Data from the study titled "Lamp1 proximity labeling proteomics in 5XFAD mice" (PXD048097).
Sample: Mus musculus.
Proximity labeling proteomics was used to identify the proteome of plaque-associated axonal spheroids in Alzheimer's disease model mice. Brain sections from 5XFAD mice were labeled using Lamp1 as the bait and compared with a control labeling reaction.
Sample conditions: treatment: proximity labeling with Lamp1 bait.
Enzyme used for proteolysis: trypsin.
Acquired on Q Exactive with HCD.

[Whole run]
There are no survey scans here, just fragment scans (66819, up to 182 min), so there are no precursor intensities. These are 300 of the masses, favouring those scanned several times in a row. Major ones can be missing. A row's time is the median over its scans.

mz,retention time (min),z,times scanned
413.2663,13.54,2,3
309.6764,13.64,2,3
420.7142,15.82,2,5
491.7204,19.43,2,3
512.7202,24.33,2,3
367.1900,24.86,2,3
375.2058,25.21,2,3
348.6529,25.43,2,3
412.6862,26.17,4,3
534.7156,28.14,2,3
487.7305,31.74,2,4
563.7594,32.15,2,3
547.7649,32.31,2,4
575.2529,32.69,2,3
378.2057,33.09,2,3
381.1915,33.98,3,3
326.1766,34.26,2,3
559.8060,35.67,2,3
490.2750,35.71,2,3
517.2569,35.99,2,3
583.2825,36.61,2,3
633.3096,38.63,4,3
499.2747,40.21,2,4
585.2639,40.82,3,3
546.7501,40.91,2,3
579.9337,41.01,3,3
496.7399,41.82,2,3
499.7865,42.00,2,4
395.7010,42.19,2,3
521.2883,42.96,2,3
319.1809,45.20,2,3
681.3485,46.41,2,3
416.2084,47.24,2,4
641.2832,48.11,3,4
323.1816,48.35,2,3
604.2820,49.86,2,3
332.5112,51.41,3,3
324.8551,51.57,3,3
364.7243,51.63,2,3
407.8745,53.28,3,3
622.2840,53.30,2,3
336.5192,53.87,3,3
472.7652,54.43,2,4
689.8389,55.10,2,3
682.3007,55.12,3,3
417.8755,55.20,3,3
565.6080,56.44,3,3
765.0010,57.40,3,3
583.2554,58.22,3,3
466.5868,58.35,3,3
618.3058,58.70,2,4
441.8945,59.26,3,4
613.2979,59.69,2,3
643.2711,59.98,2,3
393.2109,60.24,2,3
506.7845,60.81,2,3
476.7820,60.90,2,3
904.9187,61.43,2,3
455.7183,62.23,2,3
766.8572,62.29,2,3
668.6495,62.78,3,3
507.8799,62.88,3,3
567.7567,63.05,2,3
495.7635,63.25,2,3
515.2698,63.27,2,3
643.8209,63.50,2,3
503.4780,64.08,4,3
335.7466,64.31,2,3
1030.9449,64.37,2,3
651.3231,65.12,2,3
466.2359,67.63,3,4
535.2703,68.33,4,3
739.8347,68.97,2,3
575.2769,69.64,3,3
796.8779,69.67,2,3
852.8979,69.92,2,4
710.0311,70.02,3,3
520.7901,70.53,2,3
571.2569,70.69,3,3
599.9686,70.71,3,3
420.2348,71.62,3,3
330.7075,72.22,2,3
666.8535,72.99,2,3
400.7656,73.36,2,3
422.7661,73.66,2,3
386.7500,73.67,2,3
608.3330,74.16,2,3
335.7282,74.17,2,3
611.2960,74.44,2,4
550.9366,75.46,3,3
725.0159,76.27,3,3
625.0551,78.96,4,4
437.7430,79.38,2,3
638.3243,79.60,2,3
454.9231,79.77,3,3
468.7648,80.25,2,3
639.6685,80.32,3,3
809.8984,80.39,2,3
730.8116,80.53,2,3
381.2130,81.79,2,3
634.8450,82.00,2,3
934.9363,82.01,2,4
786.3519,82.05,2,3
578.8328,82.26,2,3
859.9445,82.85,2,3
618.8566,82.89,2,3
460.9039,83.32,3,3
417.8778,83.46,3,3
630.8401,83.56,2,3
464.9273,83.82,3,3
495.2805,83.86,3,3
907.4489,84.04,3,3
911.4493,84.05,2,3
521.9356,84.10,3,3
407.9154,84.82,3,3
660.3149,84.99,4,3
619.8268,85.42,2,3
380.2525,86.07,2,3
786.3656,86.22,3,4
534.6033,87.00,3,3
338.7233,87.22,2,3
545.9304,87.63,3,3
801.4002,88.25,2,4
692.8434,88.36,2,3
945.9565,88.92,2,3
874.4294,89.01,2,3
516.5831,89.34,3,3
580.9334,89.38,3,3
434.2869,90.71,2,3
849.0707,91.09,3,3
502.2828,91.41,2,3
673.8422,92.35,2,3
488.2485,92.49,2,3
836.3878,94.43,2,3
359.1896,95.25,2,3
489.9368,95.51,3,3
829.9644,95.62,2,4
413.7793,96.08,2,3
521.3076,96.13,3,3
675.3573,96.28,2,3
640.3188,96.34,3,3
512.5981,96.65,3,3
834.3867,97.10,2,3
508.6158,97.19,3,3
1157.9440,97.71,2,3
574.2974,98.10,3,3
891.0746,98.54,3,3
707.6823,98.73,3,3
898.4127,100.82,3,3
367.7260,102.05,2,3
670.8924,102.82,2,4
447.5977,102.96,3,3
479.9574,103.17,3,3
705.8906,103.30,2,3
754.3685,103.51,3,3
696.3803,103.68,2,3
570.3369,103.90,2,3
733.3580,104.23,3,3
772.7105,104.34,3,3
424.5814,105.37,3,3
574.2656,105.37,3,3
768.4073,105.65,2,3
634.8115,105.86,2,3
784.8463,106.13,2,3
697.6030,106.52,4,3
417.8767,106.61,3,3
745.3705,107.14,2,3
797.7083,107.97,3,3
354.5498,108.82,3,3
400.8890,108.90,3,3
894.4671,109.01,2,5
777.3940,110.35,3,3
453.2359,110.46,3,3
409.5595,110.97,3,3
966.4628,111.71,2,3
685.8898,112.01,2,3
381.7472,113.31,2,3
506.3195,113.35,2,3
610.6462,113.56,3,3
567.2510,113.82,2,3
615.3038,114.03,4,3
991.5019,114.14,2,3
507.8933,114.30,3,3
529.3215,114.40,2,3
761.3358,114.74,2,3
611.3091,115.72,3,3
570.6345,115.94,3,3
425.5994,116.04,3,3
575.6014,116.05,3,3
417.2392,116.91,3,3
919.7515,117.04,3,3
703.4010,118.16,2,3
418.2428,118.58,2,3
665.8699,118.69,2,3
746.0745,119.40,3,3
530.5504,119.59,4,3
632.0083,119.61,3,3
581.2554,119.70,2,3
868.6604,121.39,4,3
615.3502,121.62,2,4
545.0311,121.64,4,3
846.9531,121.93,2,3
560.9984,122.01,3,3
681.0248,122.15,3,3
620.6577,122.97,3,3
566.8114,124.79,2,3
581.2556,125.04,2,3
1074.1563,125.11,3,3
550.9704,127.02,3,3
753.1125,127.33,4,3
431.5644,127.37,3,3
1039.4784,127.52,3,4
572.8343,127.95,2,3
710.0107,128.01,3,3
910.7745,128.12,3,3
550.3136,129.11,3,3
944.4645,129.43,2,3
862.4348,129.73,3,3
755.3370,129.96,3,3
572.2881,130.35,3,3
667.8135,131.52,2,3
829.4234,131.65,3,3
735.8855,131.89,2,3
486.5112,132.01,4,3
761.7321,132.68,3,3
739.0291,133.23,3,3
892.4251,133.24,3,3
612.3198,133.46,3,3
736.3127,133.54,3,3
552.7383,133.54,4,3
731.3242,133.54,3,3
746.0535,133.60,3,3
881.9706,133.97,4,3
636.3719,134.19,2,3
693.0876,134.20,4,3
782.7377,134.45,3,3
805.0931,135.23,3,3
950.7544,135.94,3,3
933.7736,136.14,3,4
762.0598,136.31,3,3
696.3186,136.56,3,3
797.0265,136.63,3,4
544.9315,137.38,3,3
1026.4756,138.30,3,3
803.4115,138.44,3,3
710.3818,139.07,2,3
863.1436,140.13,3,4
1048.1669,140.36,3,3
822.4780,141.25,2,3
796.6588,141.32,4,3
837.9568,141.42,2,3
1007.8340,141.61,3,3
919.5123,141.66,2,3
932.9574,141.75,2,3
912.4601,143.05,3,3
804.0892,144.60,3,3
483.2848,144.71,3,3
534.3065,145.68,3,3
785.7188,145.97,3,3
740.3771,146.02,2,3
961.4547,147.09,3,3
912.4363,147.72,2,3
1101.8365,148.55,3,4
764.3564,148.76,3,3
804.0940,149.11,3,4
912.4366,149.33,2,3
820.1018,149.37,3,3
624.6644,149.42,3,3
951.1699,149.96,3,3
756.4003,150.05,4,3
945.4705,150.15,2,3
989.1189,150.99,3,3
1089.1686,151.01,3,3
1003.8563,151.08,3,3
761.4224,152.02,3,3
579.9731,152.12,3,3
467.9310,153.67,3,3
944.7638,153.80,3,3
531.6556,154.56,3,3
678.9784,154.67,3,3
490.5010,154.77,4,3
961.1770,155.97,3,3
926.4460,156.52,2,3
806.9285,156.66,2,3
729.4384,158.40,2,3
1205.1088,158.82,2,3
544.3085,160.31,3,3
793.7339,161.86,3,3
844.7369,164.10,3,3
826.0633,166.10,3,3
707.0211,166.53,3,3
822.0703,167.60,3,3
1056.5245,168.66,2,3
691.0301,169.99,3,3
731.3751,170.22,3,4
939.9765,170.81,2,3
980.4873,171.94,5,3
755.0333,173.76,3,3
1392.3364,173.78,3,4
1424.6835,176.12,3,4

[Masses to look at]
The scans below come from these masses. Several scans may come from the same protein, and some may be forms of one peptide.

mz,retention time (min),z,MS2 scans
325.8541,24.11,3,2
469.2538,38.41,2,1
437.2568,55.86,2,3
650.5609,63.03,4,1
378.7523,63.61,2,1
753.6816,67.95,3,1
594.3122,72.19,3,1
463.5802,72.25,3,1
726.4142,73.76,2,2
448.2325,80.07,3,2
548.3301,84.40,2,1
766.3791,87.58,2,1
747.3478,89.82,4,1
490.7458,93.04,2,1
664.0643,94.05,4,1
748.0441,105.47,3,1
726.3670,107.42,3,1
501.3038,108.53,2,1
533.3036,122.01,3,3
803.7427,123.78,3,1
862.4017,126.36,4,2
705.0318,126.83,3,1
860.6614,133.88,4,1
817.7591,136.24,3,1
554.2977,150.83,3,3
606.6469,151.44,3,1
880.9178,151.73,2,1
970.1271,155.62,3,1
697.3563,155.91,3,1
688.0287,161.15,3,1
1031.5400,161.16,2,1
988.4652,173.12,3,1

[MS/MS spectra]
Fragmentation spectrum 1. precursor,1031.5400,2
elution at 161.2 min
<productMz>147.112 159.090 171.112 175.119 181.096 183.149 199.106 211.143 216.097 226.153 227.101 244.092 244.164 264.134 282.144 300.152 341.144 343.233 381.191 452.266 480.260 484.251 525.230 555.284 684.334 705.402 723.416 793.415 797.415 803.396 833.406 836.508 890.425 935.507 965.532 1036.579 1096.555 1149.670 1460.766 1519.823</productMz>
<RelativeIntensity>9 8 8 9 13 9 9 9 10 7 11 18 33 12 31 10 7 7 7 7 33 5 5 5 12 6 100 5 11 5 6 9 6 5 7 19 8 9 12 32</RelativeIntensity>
Match: NEPTTPSWLAEIPPWVPK (confidence 0.99)
Source protein: Microtubule-associated protein 1A (Map1a, Q9QYR6)
Explained peaks:
147.112 → y1
244.164 → y2
343.233 → y3
723.416 → y6
965.532 → y8
1036.579 → y9
1149.670 → y10
1519.823 → y13
244.092 → b2
341.144 → b3
226.153 → y2-H2O
525.230 → b5-H2O
216.097 → a2
171.112 → int PT-CO
181.096 → int PT-H2O
183.149 → int IP-CO
199.106 → int PT
211.143 → int IP
227.101 → int EP
282.144 → int PTT-H2O
300.152 → int PTT
381.191 → int PPW
480.260 → int PPWV
484.251 → int PSWL
684.334 → int PSWLAE
159.090 → Imm-W

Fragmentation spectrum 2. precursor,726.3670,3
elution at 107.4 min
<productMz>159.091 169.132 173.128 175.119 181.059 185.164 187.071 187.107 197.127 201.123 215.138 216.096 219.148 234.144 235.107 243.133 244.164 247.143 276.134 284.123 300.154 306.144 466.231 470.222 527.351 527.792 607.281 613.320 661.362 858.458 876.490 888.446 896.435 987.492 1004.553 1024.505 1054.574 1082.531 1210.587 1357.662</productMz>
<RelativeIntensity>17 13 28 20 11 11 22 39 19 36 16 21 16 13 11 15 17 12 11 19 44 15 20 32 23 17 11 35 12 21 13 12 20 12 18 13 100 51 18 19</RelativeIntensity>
Match: LSSQYAAVFGAPGHALHPGEPA (confidence 0.90)
Source protein: Microtubule-associated protein 1A (Map1a, Q9QYR6)
Explained peaks:
187.107 → y2
470.222 → y5
607.281 → y6
1082.531 → y11
1210.587 → y13
1357.662 → y14
201.123 → b2
1024.505 → b10
173.128 → a2
276.134 → int FGA
284.123 → int PGE
306.144 → int YAA
613.320 → int PGHALH

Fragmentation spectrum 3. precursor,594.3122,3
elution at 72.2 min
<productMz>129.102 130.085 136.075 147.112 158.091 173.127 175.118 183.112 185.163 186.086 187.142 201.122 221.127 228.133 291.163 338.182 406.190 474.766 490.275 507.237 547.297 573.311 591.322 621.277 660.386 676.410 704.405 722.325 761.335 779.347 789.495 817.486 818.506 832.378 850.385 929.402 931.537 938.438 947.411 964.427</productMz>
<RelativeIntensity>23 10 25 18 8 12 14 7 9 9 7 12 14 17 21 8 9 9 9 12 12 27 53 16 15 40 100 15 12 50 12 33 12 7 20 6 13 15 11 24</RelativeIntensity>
Match: RVYATILNAGTNTDGSK (confidence 0.99)
Source protein: Fatty acid synthase (Fasn, P19096)
Explained peaks:
147.112 → y1
291.163 → y3
406.190 → y4
507.237 → y5
621.277 → y6
722.325 → y7
779.347 → y8
850.385 → y9
964.427 → y10
490.275 → b4
591.322 → b5
704.405 → b6
817.486 → b7
931.537 → b8
129.102 → y1-H2O
130.085 → y1-NH3
761.335 → y8-H2O
832.378 → y9-H2O
573.311 → b5-H2O
676.410 → a6
789.495 → a7
158.091 → int NA-CO
186.086 → int NA
228.133 → int LN
136.075 → Imm-Y

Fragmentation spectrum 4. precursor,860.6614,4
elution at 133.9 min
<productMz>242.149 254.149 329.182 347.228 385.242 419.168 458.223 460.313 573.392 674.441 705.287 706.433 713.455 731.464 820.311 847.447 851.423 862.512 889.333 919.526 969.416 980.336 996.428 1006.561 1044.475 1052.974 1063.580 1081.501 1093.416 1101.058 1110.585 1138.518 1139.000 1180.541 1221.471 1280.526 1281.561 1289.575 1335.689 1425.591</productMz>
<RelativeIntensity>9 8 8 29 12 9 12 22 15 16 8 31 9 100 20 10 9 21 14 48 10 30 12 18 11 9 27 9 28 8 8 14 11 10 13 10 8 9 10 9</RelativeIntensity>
Match: KEAESC[+57.0215]DC[+57.0215]LQGFQLTHSLGGGTGSGMGTLLISK (confidence 0.99)
Source protein: Tubulin beta-5 chain (Tubb5, P99024) (or a close relative)
Explained peaks:
347.228 → y3
460.313 → y4
573.392 → y5
674.441 → y6
731.464 → y7
862.512 → y8
919.526 → y9
1006.561 → y10
1063.580 → y11
1335.689 → y15
329.182 → b3
458.223 → b4
705.287 → b6
820.311 → b7
980.336 → b8
1093.416 → b9
1221.471 → b10
1425.591 → b12
996.428 → b17++
1052.974 → b18++
1081.501 → b19++
1138.518 → b21++
1289.575 → b25++
713.455 → y7-H2O
1101.058 → y23-H2O++
1044.475 → b18-NH3++
242.149 → int LQ
385.242 → int GTLL

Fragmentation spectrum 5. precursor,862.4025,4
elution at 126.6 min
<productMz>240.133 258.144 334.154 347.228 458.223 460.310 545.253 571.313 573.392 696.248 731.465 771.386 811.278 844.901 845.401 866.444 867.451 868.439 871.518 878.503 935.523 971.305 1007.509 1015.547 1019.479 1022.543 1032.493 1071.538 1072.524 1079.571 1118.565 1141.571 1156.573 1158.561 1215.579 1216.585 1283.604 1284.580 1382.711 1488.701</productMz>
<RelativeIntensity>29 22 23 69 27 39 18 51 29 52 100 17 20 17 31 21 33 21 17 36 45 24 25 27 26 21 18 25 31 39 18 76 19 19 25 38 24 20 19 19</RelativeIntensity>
Match: KEAESC[+47.9847]DC[+57.0215]LQGFQLTHSLGGGTGSGM[+15.9949]GTLLISK (confidence 0.40) or another sequence or form (confidence 0.60)
Source protein: Tubulin beta-5 chain (Tubb5, P99024) (or a close relative), if the peptide is right
Explained peaks:
347.228 → y3
460.310 → y4
573.392 → y5
731.465 → y7
878.503 → y8
935.523 → y9
1022.543 → y10
1079.571 → y11
258.144 → b2
458.223 → b4
545.253 → b5
696.248 → b6
811.278 → b7
971.305 → b8
871.518 → y9-CH4SO
1007.509 → y21-NH3++
240.133 → b2-H2O

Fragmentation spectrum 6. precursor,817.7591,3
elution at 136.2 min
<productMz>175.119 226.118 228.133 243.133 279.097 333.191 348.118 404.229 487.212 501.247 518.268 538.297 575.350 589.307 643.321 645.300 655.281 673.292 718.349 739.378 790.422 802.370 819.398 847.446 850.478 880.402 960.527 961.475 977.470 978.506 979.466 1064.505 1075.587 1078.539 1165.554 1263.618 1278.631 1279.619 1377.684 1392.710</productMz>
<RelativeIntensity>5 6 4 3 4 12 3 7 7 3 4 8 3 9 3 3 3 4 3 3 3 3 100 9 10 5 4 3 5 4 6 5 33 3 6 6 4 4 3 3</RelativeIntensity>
Match: EGPMIHSGAVVGAGLPQFQSISLR (confidence 0.90)
Source protein: H(+)/Cl(-) exchange transporter 6 (Clcn6, O35454)
Explained peaks:
175.119 → y1
575.350 → y5
850.478 → y7
1075.587 → y9
538.297 → y9++
880.402 → b9
979.466 → b10
1078.539 → b11
1263.618 → b14
960.527 → y8-H2O
228.133 → int GAV
501.247 → int PQFQ

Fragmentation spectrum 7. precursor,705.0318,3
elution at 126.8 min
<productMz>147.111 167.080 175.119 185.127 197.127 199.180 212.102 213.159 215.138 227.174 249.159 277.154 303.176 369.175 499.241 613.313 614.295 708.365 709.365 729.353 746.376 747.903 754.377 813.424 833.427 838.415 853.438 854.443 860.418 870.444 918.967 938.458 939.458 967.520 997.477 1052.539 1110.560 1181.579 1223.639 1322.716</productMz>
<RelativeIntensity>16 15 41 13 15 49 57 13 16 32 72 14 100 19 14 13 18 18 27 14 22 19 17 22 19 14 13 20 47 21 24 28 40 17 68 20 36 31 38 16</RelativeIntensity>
Match: LYPNMTAVLLHNSQLDQR (confidence 0.99)
Source protein: Polyribonucleotide nucleotidyltransferase 1, mitochondrial (Pnpt1, Q8K1R3)
Explained peaks:
175.119 → y1
303.176 → y2
746.376 → y6
860.418 → y7
997.477 → y8
499.241 → y8++
1110.560 → y9
1223.639 → y10
1322.716 → y11
747.903 → y13++
813.424 → y14++
870.444 → y15++
918.967 → y16++
277.154 → b2
729.353 → y6-NH3
249.159 → a2
199.180 → int LL-CO
212.102 → int PN
213.159 → int VL
227.174 → int LL
614.295 → int PNMTAV

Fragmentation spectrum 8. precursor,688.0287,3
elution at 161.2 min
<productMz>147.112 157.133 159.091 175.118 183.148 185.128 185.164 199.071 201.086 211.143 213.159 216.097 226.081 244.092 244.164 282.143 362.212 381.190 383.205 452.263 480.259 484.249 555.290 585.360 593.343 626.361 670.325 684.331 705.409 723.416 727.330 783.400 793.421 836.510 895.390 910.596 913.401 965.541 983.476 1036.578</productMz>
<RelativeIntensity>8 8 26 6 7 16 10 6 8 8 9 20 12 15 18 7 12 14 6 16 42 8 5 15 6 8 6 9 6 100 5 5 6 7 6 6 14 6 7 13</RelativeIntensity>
Same neutral mass as scan 1, at another charge and at about the same time. Recurring here: scan 1's b2, y1, y2, y6, y8 and y9.
Match: NEPTTPSWLAEIPPWVPK (confidence 0.99)
Source protein: Microtubule-associated protein 1A (Map1a, Q9QYR6)
Explained peaks:
147.112 → y1
244.164 → y2
626.361 → y5
723.416 → y6
362.212 → y6++
965.541 → y8
1036.578 → y9
244.092 → b2
727.330 → b7
913.401 → b8
226.081 → b2-H2O
895.390 → b8-H2O
216.097 → a2
157.133 → int LA-CO
183.148 → int IP-CO
185.128 → int LA
201.086 → int AE
211.143 → int IP
381.190 → int PPW
383.205 → int PWV
480.259 → int PPWV
555.290 → int PSWLA
684.331 → int PSWLAE
159.091 → Imm-W

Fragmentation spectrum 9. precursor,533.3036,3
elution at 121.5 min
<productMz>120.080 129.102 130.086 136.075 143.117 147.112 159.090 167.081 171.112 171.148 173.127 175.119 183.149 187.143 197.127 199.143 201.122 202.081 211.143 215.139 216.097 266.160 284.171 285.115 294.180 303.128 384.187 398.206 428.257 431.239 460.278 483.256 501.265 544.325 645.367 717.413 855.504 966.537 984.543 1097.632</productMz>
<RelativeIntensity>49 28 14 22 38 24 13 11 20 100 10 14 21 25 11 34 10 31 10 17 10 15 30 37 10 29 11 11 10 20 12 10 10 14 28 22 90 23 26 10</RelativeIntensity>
Match: VVSNTIEPLTLFHK (confidence 0.99)
Source protein: Microtubule-associated protein 1A (Map1a, Q9QYR6)
Explained peaks:
147.112 → y1
284.171 → y2
431.239 → y3
544.325 → y4
645.367 → y5
855.504 → y7
428.257 → y7++
984.543 → y8
1097.632 → y9
199.143 → b2
501.265 → b5
129.102 → y1-H2O
130.086 → y1-NH3
266.160 → y2-H2O
966.537 → y8-H2O
483.256 → b5-H2O
171.148 → a2
183.149 → int PL-CO
187.143 → int TI-CO
197.127 → int TI-H2O
202.081 → int SN
211.143 → int PL
215.139 → int TI
216.097 → int NT
303.128 → int SNT
120.080 → Imm-F

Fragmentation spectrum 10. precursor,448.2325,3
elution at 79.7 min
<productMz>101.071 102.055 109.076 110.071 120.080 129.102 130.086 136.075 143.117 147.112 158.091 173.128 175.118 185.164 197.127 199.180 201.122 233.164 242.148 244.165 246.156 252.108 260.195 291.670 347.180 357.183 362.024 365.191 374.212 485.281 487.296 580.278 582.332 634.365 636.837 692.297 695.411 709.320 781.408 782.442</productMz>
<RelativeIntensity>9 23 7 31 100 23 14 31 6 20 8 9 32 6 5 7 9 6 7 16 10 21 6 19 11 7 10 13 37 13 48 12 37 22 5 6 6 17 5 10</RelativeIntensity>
Match: HNLTNEFLQAR (confidence 0.99)
Source protein: H(+)/Cl(-) exchange transporter 6 (Clcn6, O35454)
Explained peaks:
175.118 → y1
246.156 → y2
374.212 → y3
487.296 → y4
634.365 → y5
252.108 → b2
365.191 → b3
580.278 → b5
709.320 → b6
158.091 → y1-NH3
357.183 → y3-NH3
347.180 → b3-H2O
692.297 → b6-NH3
242.148 → int LQ
101.071 → Imm-Q
102.055 → Imm-E
110.071 → Imm-H
120.080 → Imm-F

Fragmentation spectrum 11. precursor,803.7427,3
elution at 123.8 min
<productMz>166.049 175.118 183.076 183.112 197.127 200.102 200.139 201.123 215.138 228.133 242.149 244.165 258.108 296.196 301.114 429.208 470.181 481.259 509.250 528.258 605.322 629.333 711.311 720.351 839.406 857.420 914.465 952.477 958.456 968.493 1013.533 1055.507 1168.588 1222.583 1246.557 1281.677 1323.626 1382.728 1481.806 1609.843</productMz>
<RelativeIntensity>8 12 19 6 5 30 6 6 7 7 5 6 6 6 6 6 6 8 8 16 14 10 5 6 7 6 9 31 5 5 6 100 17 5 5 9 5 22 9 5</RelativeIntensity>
Match: AQWGENLQVTLIPTHDTEVTR at M+1 (confidence 0.75) or AQWGEN[+0.9840]LQVTLIPTHDTEVTR (confidence 0.10) or another sequence or form (confidence 0.15)
Source protein: Microtubule-associated protein 1A (Map1a, Q9QYR6)
Explained peaks, taking the likeliest candidate:
175.118 → y1
605.322 → y5
720.351 → y6
857.420 → y7
429.208 → y7++
958.456 → y8
1055.507 → y9
528.258 → y9++
1168.588 → y10
1281.677 → y11
1382.728 → y12
1481.806 → y13
1609.843 → y14
200.102 → b2
839.406 → y7-H2O
183.076 → b2-NH3
183.112 → int VT-H2O
197.127 → int TL-H2O
200.139 → int NL-CO
201.123 → int VT
215.138 → int TL
228.133 → int NL
242.149 → int LQ
301.114 → int GEN

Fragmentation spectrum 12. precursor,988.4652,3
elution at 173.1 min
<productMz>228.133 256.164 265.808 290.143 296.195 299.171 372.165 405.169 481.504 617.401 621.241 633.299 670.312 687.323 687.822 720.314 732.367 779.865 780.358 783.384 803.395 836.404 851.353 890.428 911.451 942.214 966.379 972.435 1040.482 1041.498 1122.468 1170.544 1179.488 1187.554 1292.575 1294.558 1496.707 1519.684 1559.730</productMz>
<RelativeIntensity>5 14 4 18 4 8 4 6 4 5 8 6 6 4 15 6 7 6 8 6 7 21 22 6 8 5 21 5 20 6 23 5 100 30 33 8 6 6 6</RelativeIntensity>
Match: LPESENLQEFWANLIGGVDMVTDDDR (confidence 0.99)
Source protein: Fatty acid synthase (Fasn, P19096)
Explained peaks:
290.143 → y2
405.169 → y3
621.241 → y5
720.314 → y6
851.353 → y7
966.379 → y8
1122.468 → y10
1179.488 → y11
1292.575 → y12
1519.684 → y14
670.312 → b6
783.384 → b7
911.451 → b8
1040.482 → b9
1187.554 → b10
228.133 → int NL
299.171 → int ANL
372.165 → int WAN

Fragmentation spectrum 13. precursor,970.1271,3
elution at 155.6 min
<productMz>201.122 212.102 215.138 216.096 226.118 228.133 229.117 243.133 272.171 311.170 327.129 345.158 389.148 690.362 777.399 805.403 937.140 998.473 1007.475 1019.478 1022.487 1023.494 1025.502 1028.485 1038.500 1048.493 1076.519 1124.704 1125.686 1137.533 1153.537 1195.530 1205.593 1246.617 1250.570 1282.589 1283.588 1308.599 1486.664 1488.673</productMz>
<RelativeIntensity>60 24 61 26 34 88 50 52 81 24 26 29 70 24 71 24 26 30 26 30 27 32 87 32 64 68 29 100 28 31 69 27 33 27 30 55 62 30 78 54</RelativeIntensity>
Match: LDTM[+15.9949]DKPAYSGLLGFEDNFSSLDLDK at M+1 (confidence 0.85) or another sequence or form (confidence 0.15)
Source protein: Inositol polyphosphate 5-phosphatase OCRL (Ocrl, Q6NVF0)
Explained peaks:
690.362 → y6
777.399 → y7
1038.500 → y9
1153.537 → y10
1282.589 → y11
1486.664 → y13
229.117 → b2
1195.530 → b11
1308.599 → b12
201.122 → a2
1283.588 → y11 13C

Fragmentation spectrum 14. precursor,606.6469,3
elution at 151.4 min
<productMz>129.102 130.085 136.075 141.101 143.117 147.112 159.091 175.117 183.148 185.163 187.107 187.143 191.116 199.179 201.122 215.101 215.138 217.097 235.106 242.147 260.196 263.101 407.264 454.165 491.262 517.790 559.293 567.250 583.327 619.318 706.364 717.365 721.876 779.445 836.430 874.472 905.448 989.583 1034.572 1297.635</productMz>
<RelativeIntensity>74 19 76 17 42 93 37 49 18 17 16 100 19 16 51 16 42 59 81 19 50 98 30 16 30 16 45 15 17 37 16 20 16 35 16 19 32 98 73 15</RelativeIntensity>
Match: FDLSN[+0.9840]NHPLGMAIFLK (confidence 0.50) or FDLSNN[+0.9840]HPLGMAIFLK (confidence 0.40) or another sequence or form (confidence 0.10)
The site of the modification is ambiguous.
Source protein: Fatty acid synthase (Fasn, P19096)
Explained peaks, taking the likeliest candidate:
147.112 → y1
260.196 → y2
407.264 → y3
779.445 → y7
989.583 → y9
721.876 → y13++
263.101 → b2
129.102 → y1-H2O
130.085 → y1-NH3
235.106 → a2
454.165 → int SN[+0.9840]NH
583.327 → int PLGMAI

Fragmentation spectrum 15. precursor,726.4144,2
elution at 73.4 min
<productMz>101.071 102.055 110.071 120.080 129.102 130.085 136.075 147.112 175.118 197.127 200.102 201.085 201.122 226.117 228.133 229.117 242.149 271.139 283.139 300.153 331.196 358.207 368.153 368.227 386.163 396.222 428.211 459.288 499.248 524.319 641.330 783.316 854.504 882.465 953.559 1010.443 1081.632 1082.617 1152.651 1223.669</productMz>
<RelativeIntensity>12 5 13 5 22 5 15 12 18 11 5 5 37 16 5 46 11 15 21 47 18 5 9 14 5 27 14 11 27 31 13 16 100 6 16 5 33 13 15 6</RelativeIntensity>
Match: DLAAGAVPANLKPSK (confidence 0.99)
Source protein: Microtubule-associated protein 1A (Map1a, Q9QYR6)
Explained peaks:
147.112 → y1
331.196 → y3
459.288 → y4
854.504 → y8
1081.632 → y11
229.117 → b2
300.153 → b3
428.211 → b5
499.248 → b6
129.102 → y1-H2O
130.085 → y1-NH3
201.122 → a2
197.127 → int VP
200.102 → int AAG
228.133 → int NL
271.139 → int AAGA
283.139 → int PAN
396.222 → int PANL
524.319 → int PANLK

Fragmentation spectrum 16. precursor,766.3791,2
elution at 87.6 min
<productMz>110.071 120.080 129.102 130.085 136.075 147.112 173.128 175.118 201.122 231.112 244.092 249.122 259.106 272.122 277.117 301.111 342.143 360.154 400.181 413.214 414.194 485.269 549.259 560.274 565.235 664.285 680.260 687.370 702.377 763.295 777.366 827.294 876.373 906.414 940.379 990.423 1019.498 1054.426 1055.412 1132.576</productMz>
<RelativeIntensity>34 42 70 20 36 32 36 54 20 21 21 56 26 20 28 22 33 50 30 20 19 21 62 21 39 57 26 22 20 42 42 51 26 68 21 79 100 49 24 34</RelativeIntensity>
Match: VGDQIIEIN[+0.9840]GESTR (confidence 0.99)
Source protein: Membrane-associated guanylate kinase, WW and PDZ domain-containing protein 2 (Magi2, Q9WVQ1)
Explained peaks:
175.118 → y1
549.259 → y5
664.285 → y6
777.366 → y7
906.414 → y8
1019.498 → y9
1132.576 → y10
272.122 → b3
400.181 → b4
129.102 → a2
301.111 → int GDQ
414.194 → int GDQI

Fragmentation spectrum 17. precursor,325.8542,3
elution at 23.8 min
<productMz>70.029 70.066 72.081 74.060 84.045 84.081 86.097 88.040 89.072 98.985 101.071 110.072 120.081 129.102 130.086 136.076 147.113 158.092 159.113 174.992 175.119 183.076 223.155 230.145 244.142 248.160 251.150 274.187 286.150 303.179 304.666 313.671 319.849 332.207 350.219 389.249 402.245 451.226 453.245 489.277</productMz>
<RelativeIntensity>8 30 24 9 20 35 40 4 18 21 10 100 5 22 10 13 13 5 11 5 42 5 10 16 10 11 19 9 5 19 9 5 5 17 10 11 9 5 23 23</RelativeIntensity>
Match: HLVHSVQR (confidence 0.99)
Source protein: Disks large-associated protein 4 (Dlgap4, B1AZP2)
Explained peaks:
175.119 → y1
303.179 → y2
402.245 → y3
489.277 → y4
313.671 → y5++
251.150 → b2
350.219 → b3
244.142 → b4++
158.092 → y1-NH3
286.150 → y2-NH3
304.666 → y5-H2O++
332.207 → b3-H2O
223.155 → a2
319.849 → precursor-H2O+++
72.081 → Imm-V
84.045 → Imm-Q-NH3
86.097 → Imm-L/I
101.071 → Imm-Q
110.072 → Imm-H

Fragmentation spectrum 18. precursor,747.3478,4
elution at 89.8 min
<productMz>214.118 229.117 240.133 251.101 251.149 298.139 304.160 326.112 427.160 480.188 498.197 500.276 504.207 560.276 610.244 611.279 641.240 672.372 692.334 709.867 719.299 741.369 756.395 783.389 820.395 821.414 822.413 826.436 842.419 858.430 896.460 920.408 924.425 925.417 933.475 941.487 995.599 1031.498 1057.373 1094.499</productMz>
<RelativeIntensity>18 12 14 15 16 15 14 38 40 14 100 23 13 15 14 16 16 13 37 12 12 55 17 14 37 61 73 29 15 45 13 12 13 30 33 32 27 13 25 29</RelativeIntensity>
Match: NVC[+57.0215]DEHVASEEPAEKEDLLQQM[+15.9949]LER at M+1 (confidence 0.90)
Source protein: H(+)/Cl(-) exchange transporter 6 (Clcn6, O35454)
Explained peaks:
304.160 → y2
692.334 → y5
820.395 → y6
933.475 → y7
709.867 → y11++
858.430 → y14++
214.118 → b2
500.276 → y4-CH4SO
756.395 → y6-CH4SO
826.436 → y14-CH4SO++
498.197 → b9-NH3++
298.139 → int EPA

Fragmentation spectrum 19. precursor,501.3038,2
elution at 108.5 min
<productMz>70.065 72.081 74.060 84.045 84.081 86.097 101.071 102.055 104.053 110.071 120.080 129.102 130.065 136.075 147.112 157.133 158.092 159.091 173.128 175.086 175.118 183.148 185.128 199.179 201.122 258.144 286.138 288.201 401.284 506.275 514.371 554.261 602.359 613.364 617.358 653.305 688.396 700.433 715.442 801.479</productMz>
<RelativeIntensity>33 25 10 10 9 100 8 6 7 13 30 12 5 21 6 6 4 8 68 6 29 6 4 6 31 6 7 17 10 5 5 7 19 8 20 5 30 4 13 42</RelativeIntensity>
Match: TVIASILER (confidence 0.99)
Source protein: Transcription termination factor 2, mitochondrial (Mterf2, Q8BKY8)
Explained peaks:
175.118 → y1
617.358 → y5
688.396 → y6
801.479 → y7
201.122 → b2
158.092 → y1-NH3
74.060 → a1
173.128 → a2
157.133 → int IA-CO
185.128 → int IA
72.081 → Imm-V
84.045 → Imm-E-H2O
86.097 → Imm-L/I
102.055 → Imm-E

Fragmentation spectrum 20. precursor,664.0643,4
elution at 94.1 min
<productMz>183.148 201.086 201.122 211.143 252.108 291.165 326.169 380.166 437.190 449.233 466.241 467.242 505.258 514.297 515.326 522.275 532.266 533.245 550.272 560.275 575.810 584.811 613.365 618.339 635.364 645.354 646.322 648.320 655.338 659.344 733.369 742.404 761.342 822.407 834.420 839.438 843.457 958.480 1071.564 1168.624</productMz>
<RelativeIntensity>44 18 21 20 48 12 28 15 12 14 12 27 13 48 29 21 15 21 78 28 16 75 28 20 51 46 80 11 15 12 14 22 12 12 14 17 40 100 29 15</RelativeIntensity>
Match: none found

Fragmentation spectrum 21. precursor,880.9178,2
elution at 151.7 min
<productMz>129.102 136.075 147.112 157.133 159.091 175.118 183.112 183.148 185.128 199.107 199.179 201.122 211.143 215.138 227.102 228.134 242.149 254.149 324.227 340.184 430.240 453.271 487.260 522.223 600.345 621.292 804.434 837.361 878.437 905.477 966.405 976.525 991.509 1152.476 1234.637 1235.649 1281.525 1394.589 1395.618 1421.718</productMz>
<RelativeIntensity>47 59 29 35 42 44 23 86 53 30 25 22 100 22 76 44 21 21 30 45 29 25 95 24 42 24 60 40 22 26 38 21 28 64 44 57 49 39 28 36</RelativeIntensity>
Match: GVPLLEWETDVEMDK (confidence 0.90)
Source protein: H(+)/Cl(-) exchange transporter 6 (Clcn6, O35454)
Explained peaks:
147.112 → y1
522.223 → y4
621.292 → y5
837.361 → y7
966.405 → y8
1152.476 → y9
1281.525 → y10
1394.589 → y11
254.149 → b3
129.102 → a2
324.227 → int PLL
453.271 → int PLLE
159.091 → Imm-W

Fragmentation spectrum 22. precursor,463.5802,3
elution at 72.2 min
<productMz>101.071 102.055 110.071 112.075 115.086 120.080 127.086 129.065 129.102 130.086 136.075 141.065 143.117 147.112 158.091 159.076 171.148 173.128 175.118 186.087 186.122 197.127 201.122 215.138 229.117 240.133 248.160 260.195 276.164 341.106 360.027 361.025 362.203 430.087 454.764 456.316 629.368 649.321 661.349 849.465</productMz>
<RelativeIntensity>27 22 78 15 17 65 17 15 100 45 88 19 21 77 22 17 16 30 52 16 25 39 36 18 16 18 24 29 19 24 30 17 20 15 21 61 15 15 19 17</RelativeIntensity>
Match: EKDIEIDALSQK (confidence 0.90)
Source protein: Thyroid hormone receptor interactor 11 (Trip11, B2RY51)
Explained peaks:
147.112 → y1
362.203 → y3
661.349 → y6
129.102 → y1-H2O
130.086 → y1-NH3
240.133 → b2-H2O
102.055 → a1
101.071 → Imm-Q

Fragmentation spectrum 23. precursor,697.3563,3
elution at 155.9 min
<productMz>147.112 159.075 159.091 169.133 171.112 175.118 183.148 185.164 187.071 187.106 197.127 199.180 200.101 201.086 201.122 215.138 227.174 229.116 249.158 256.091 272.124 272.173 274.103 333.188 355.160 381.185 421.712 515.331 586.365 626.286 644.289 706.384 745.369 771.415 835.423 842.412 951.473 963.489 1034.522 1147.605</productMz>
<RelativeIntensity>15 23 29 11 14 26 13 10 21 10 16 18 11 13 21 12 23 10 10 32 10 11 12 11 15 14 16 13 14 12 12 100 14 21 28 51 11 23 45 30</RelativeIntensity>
Match: DASVAEAWLIAQEPYLASR (confidence 0.99)
Source protein: Spectrin beta chain, erythrocytic (Sptb, P15508)
Explained peaks:
175.118 → y1
333.188 → y3
706.384 → y6
835.423 → y7
963.489 → y8
1034.522 → y9
1147.605 → y10
187.071 → b2
274.103 → b3
644.289 → b7
256.091 → b3-H2O
355.160 → b4-H2O
626.286 → b7-H2O
159.075 → a2
171.112 → int VA
187.106 → int SV
199.180 → int LI-CO
200.101 → int AQ
201.086 → int AE
227.174 → int LI
272.124 → int AEA
159.091 → Imm-W

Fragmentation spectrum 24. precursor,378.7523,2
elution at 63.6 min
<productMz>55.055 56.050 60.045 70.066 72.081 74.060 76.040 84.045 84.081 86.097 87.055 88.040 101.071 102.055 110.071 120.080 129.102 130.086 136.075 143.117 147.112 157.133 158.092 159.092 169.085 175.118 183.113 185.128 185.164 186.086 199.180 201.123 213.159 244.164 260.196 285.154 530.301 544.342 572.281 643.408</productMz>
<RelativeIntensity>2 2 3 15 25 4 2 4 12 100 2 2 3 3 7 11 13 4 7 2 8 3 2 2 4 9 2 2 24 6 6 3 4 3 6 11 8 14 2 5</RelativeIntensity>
Match: LVANVLK (confidence 0.90)
Source protein: H(+)/Cl(-) exchange transporter 6 (Clcn6, O35454)
Explained peaks:
147.112 → y1
260.196 → y2
544.342 → y5
643.408 → y6
213.159 → b2
129.102 → y1-H2O
130.086 → y1-NH3
185.164 → a2
158.092 → int AN-CO
186.086 → int AN
285.154 → int VAN
72.081 → Imm-V
84.081 → Imm-K-NH3
86.097 → Imm-L/I
87.055 → Imm-N

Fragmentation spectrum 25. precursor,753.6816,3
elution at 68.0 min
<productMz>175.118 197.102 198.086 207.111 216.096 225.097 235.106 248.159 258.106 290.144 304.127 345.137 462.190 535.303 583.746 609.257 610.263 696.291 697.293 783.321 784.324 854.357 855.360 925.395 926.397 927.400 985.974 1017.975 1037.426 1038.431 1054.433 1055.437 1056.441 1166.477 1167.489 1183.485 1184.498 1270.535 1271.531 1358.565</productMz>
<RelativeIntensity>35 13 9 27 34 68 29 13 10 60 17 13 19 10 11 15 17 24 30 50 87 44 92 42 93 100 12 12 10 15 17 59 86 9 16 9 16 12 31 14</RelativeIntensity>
Match: HSPGEITGPGGHFM[+15.9949]TSDSSLTK (confidence 0.60) or another sequence or form (confidence 0.40)
Source protein: Microtubule-associated protein 1A (Map1a, Q9QYR6), if the peptide is right
Explained peaks:
248.159 → y2
535.303 → y5
1017.975 → y20++
225.097 → b2
985.974 → y20-CH4SO++
197.102 → a2

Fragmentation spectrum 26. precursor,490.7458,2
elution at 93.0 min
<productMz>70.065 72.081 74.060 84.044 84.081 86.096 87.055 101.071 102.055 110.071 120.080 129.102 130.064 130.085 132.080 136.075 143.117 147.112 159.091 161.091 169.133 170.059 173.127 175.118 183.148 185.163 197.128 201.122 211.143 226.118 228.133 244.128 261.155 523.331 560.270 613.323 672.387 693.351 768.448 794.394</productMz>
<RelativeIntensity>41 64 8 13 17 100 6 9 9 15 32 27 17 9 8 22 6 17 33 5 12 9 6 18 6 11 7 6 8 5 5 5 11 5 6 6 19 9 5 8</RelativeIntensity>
Match: WTGDLFNK (confidence 0.99)
Source protein: H(+)/Cl(-) exchange transporter 6 (Clcn6, O35454)
Explained peaks:
147.112 → y1
261.155 → y2
693.351 → y6
794.394 → y7
129.102 → y1-H2O
130.085 → y1-NH3
244.128 → y2-NH3
74.060 → Imm-T
84.081 → Imm-K-NH3
86.096 → Imm-L/I
87.055 → Imm-N
120.080 → Imm-F
159.091 → Imm-W

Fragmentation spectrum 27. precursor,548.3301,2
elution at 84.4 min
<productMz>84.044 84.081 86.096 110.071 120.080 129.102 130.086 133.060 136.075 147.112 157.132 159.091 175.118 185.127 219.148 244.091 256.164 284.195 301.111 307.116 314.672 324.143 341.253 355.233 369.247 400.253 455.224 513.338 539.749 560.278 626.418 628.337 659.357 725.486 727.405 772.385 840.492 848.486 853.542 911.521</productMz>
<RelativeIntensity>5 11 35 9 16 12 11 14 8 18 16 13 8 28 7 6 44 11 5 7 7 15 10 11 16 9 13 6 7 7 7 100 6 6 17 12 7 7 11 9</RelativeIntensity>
Match: ALALVPGTPTR (confidence 0.99)
Source protein: Microtubule-associated protein 1A (Map1a, Q9QYR6)
Explained peaks:
175.118 → y1
628.337 → y6
314.672 → y6++
727.405 → y7
840.492 → y8
911.521 → y9
185.127 → b2
256.164 → b3
369.247 → b4
157.132 → a2
341.253 → a4
284.195 → int ALV
86.096 → Imm-L/I

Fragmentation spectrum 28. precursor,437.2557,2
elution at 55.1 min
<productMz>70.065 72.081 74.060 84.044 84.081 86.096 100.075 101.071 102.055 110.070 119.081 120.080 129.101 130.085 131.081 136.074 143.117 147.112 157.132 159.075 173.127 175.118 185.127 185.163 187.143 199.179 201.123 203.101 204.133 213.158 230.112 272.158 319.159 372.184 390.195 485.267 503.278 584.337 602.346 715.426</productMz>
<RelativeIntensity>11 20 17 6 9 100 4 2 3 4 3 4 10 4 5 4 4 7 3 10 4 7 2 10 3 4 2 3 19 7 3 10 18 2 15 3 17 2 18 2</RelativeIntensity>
Match: TGIVLAN[+0.9840]GK (confidence 0.99)
Source protein: Microtubule-associated protein 1A (Map1a, Q9QYR6)
Explained peaks:
147.112 → y1
204.133 → y2
319.159 → y3
390.195 → y4
503.278 → y5
602.346 → y6
715.426 → y7
159.075 → b2
272.158 → b3
129.101 → y1-H2O
130.085 → y1-NH3
372.184 → y4-H2O
74.060 → a1
131.081 → a2
157.132 → int LA-CO
185.127 → int LA
185.163 → int IV-CO
213.158 → int IV
72.081 → Imm-V
84.081 → Imm-K-NH3
86.096 → Imm-L/I

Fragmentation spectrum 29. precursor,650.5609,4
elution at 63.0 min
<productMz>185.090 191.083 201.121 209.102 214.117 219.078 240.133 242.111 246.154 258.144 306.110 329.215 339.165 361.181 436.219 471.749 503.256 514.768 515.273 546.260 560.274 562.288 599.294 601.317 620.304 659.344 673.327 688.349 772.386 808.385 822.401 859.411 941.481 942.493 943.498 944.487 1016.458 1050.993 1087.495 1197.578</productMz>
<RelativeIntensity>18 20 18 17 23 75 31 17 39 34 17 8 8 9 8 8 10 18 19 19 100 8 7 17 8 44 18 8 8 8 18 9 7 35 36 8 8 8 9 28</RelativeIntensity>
Match: M[+15.9949]ASPPPSGPPSAAHTPFHQSPVEEK (confidence 0.90)
Source protein: Microtubule-associated protein 1A (Map1a, Q9QYR6)
Explained peaks:
601.317 → y5
688.349 → y6
1197.578 → y10
599.294 → y10++
620.304 → y17+++
219.078 → b2
306.110 → b3
258.144 → y2-H2O
242.111 → b3-CH4SO
339.165 → b4-CH4SO
436.219 → b5-CH4SO
191.083 → a2

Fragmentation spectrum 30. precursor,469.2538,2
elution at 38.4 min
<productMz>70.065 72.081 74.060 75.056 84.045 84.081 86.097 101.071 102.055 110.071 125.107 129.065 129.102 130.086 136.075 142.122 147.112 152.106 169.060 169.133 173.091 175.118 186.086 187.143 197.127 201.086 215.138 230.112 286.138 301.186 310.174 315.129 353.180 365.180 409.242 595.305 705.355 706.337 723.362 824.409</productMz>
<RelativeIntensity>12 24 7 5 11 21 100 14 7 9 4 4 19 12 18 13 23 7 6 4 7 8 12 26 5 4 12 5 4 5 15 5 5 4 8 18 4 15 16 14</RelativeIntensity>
Match: LTQGEVYK (confidence 0.99)
Source protein: Fatty acid synthase (Fasn, P19096)
Explained peaks:
147.112 → y1
310.174 → y2
409.242 → y3
595.305 → y5
723.362 → y6
824.409 → y7
215.138 → b2
129.102 → y1-H2O
130.086 → y1-NH3
705.355 → y6-H2O
706.337 → y6-NH3
353.180 → y6-H2O++
197.127 → b2-H2O
187.143 → a2
186.086 → int QG
230.112 → int TQ
286.138 → int GEV
315.129 → int QGE
72.081 → Imm-V
74.060 → Imm-T
84.045 → Imm-E-H2O
84.081 → Imm-K-NH3
86.097 → Imm-L/I
101.071 → Imm-Q
102.055 → Imm-E
136.075 → Imm-Y

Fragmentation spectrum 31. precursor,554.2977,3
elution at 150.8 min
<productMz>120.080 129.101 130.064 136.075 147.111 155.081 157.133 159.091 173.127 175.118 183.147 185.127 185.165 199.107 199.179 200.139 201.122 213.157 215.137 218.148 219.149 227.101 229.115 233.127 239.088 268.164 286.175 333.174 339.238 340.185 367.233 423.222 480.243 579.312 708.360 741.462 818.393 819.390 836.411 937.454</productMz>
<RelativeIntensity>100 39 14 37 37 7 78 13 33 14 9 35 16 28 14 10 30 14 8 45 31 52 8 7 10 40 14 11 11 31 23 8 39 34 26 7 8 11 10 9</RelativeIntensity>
Match: ALTVPELTQQ[+0.9840]VFDAK (confidence 0.95)
Source protein: Tubulin beta-5 chain (Tubb5, P99024)
Explained peaks:
147.111 → y1
218.148 → y2
333.174 → y3
480.243 → y4
579.312 → y5
708.360 → y6
836.411 → y7
937.454 → y8
185.127 → b2
286.175 → b3
129.101 → y1-H2O
200.139 → y2-H2O
201.122 → y2-NH3
818.393 → y7-H2O
819.390 → y7-NH3
268.164 → b3-H2O
367.233 → b4-H2O
157.133 → a2
199.107 → int PE-CO
215.137 → int LT
227.101 → int PE
229.115 → int Q[+0.9840]V
340.185 → int PEL
120.080 → Imm-F

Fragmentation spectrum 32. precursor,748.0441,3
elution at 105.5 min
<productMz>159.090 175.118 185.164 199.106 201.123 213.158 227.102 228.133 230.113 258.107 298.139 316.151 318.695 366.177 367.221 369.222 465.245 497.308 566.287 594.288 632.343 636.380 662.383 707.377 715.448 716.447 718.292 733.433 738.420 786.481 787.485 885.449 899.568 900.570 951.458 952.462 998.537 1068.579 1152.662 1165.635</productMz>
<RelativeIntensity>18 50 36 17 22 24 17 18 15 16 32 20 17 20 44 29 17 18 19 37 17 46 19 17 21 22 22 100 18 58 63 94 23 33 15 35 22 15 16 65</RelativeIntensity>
Match: QEPEPGPNVEPSFTPPAVPPR (confidence 0.90)
Source protein: Microtubule-associated protein 1A (Map1a, Q9QYR6)
Explained peaks:
175.118 → y1
369.222 → y3
636.380 → y6
318.695 → y6++
733.433 → y7
367.221 → y7++
1068.579 → y10
1165.635 → y11
258.107 → b2
230.113 → a2
366.177 → int PGPN
465.245 → int PGPNV
594.288 → int PGPNVE

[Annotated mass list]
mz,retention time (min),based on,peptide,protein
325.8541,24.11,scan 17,HLVHSVQR,Dlgap4
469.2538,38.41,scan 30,LTQGEVYK,Fasn
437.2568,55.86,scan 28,TGIVLAN[+0.9840]GK,Map1a
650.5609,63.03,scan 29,M[+15.9949]ASPPPSGPPSAAHTPFHQSPVEEK,Map1a
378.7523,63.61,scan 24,LVANVLK,Clcn6
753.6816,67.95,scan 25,HSPGEITGPGGHFM[+15.9949]TSDSSLTK (uncertain),"Map1a, if the peptide is right"
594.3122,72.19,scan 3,RVYATILNAGTNTDGSK,Fasn
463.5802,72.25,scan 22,EKDIEIDALSQK,Trip11
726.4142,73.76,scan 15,DLAAGAVPANLKPSK,Map1a
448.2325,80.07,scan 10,HNLTNEFLQAR,Clcn6
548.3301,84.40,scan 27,ALALVPGTPTR,Map1a
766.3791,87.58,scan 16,VGDQIIEIN[+0.9840]GESTR,Magi2
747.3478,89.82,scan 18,NVC[+57.0215]DEHVASEEPAEKEDLLQQM[+15.9949]LER at M+1,Clcn6
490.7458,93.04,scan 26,WTGDLFNK,Clcn6
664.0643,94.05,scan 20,unlabelled,-
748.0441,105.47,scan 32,QEPEPGPNVEPSFTPPAVPPR,Map1a
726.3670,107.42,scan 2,LSSQYAAVFGAPGHALHPGEPA,Map1a
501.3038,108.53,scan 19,TVIASILER,Mterf2
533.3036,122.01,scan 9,VVSNTIEPLTLFHK,Map1a
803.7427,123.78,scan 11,AQWGENLQVTLIPTHDTEVTR at M+1 (modification uncertain),Map1a
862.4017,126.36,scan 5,KEAESC[+47.9847]DC[+57.0215]LQGFQLTHSLGGGTGSGM[+15.9949]GTLLISK (only a guess),"Tubb5 (or a close relative), if the peptide is right"
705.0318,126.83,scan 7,LYPNMTAVLLHNSQLDQR,Pnpt1
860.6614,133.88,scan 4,KEAESC[+57.0215]DC[+57.0215]LQGFQLTHSLGGGTGSGMGTLLISK,Tubb5 (or a close relative)
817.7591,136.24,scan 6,EGPMIHSGAVVGAGLPQFQSISLR,Clcn6
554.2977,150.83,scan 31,ALTVPELTQQ[+0.9840]VFDAK,Tubb5
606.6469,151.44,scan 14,FDLSN[+0.9840]NHPLGMAIFLK (site uncertain),Fasn
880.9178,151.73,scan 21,GVPLLEWETDVEMDK,Clcn6
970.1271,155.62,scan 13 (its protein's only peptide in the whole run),LDTM[+15.9949]DKPAYSGLLGFEDNFSSLDLDK at M+1,Ocrl (rests on one peptide)
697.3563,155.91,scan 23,DASVAEAWLIAQEPYLASR,Sptb
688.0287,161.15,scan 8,NEPTTPSWLAEIPPWVPK,Map1a
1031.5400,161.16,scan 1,NEPTTPSWLAEIPPWVPK,Map1a
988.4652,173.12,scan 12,LPESENLQEFWANLIGGVDMVTDDDR,Fasn

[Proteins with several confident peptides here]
- Scans 1, 2, 8, 9, 11, 15, 27, 28, 29 and 32: 9 peptides of Microtubule-associated protein 1A (Map1a, Q9QYR6). These scans cover residues 179-192, 227-235, 298-312, 950-971, 989-1013, 1802-1819, 2018-2038, 2175-2185 and 2718-2738 of its 2776 residues. Scan 25 may belong here too.
- Scans 3, 12, 14 and 30: 4 peptides of Fatty acid synthase (Fasn, P19096). These scans cover residues 13-38, 241-257, 986-993 and 1765-1780 of its 2504 residues.
- Scans 4 and 31: 2 peptides of Tubulin beta-5 chain (Tubb5, P99024). These scans cover residues 122-154 and 283-297 of its 444 residues. 1 of the peptides could also come from a close relative. Scan 5 may belong here too.
- Scans 6, 10, 18, 21, 24 and 26: 6 peptides of H(+)/Cl(-) exchange transporter 6 (Clcn6, O35454). These scans cover residues 200-223, 503-509, 567-574, 585-599, 689-713 and 852-862 of its 870 residues.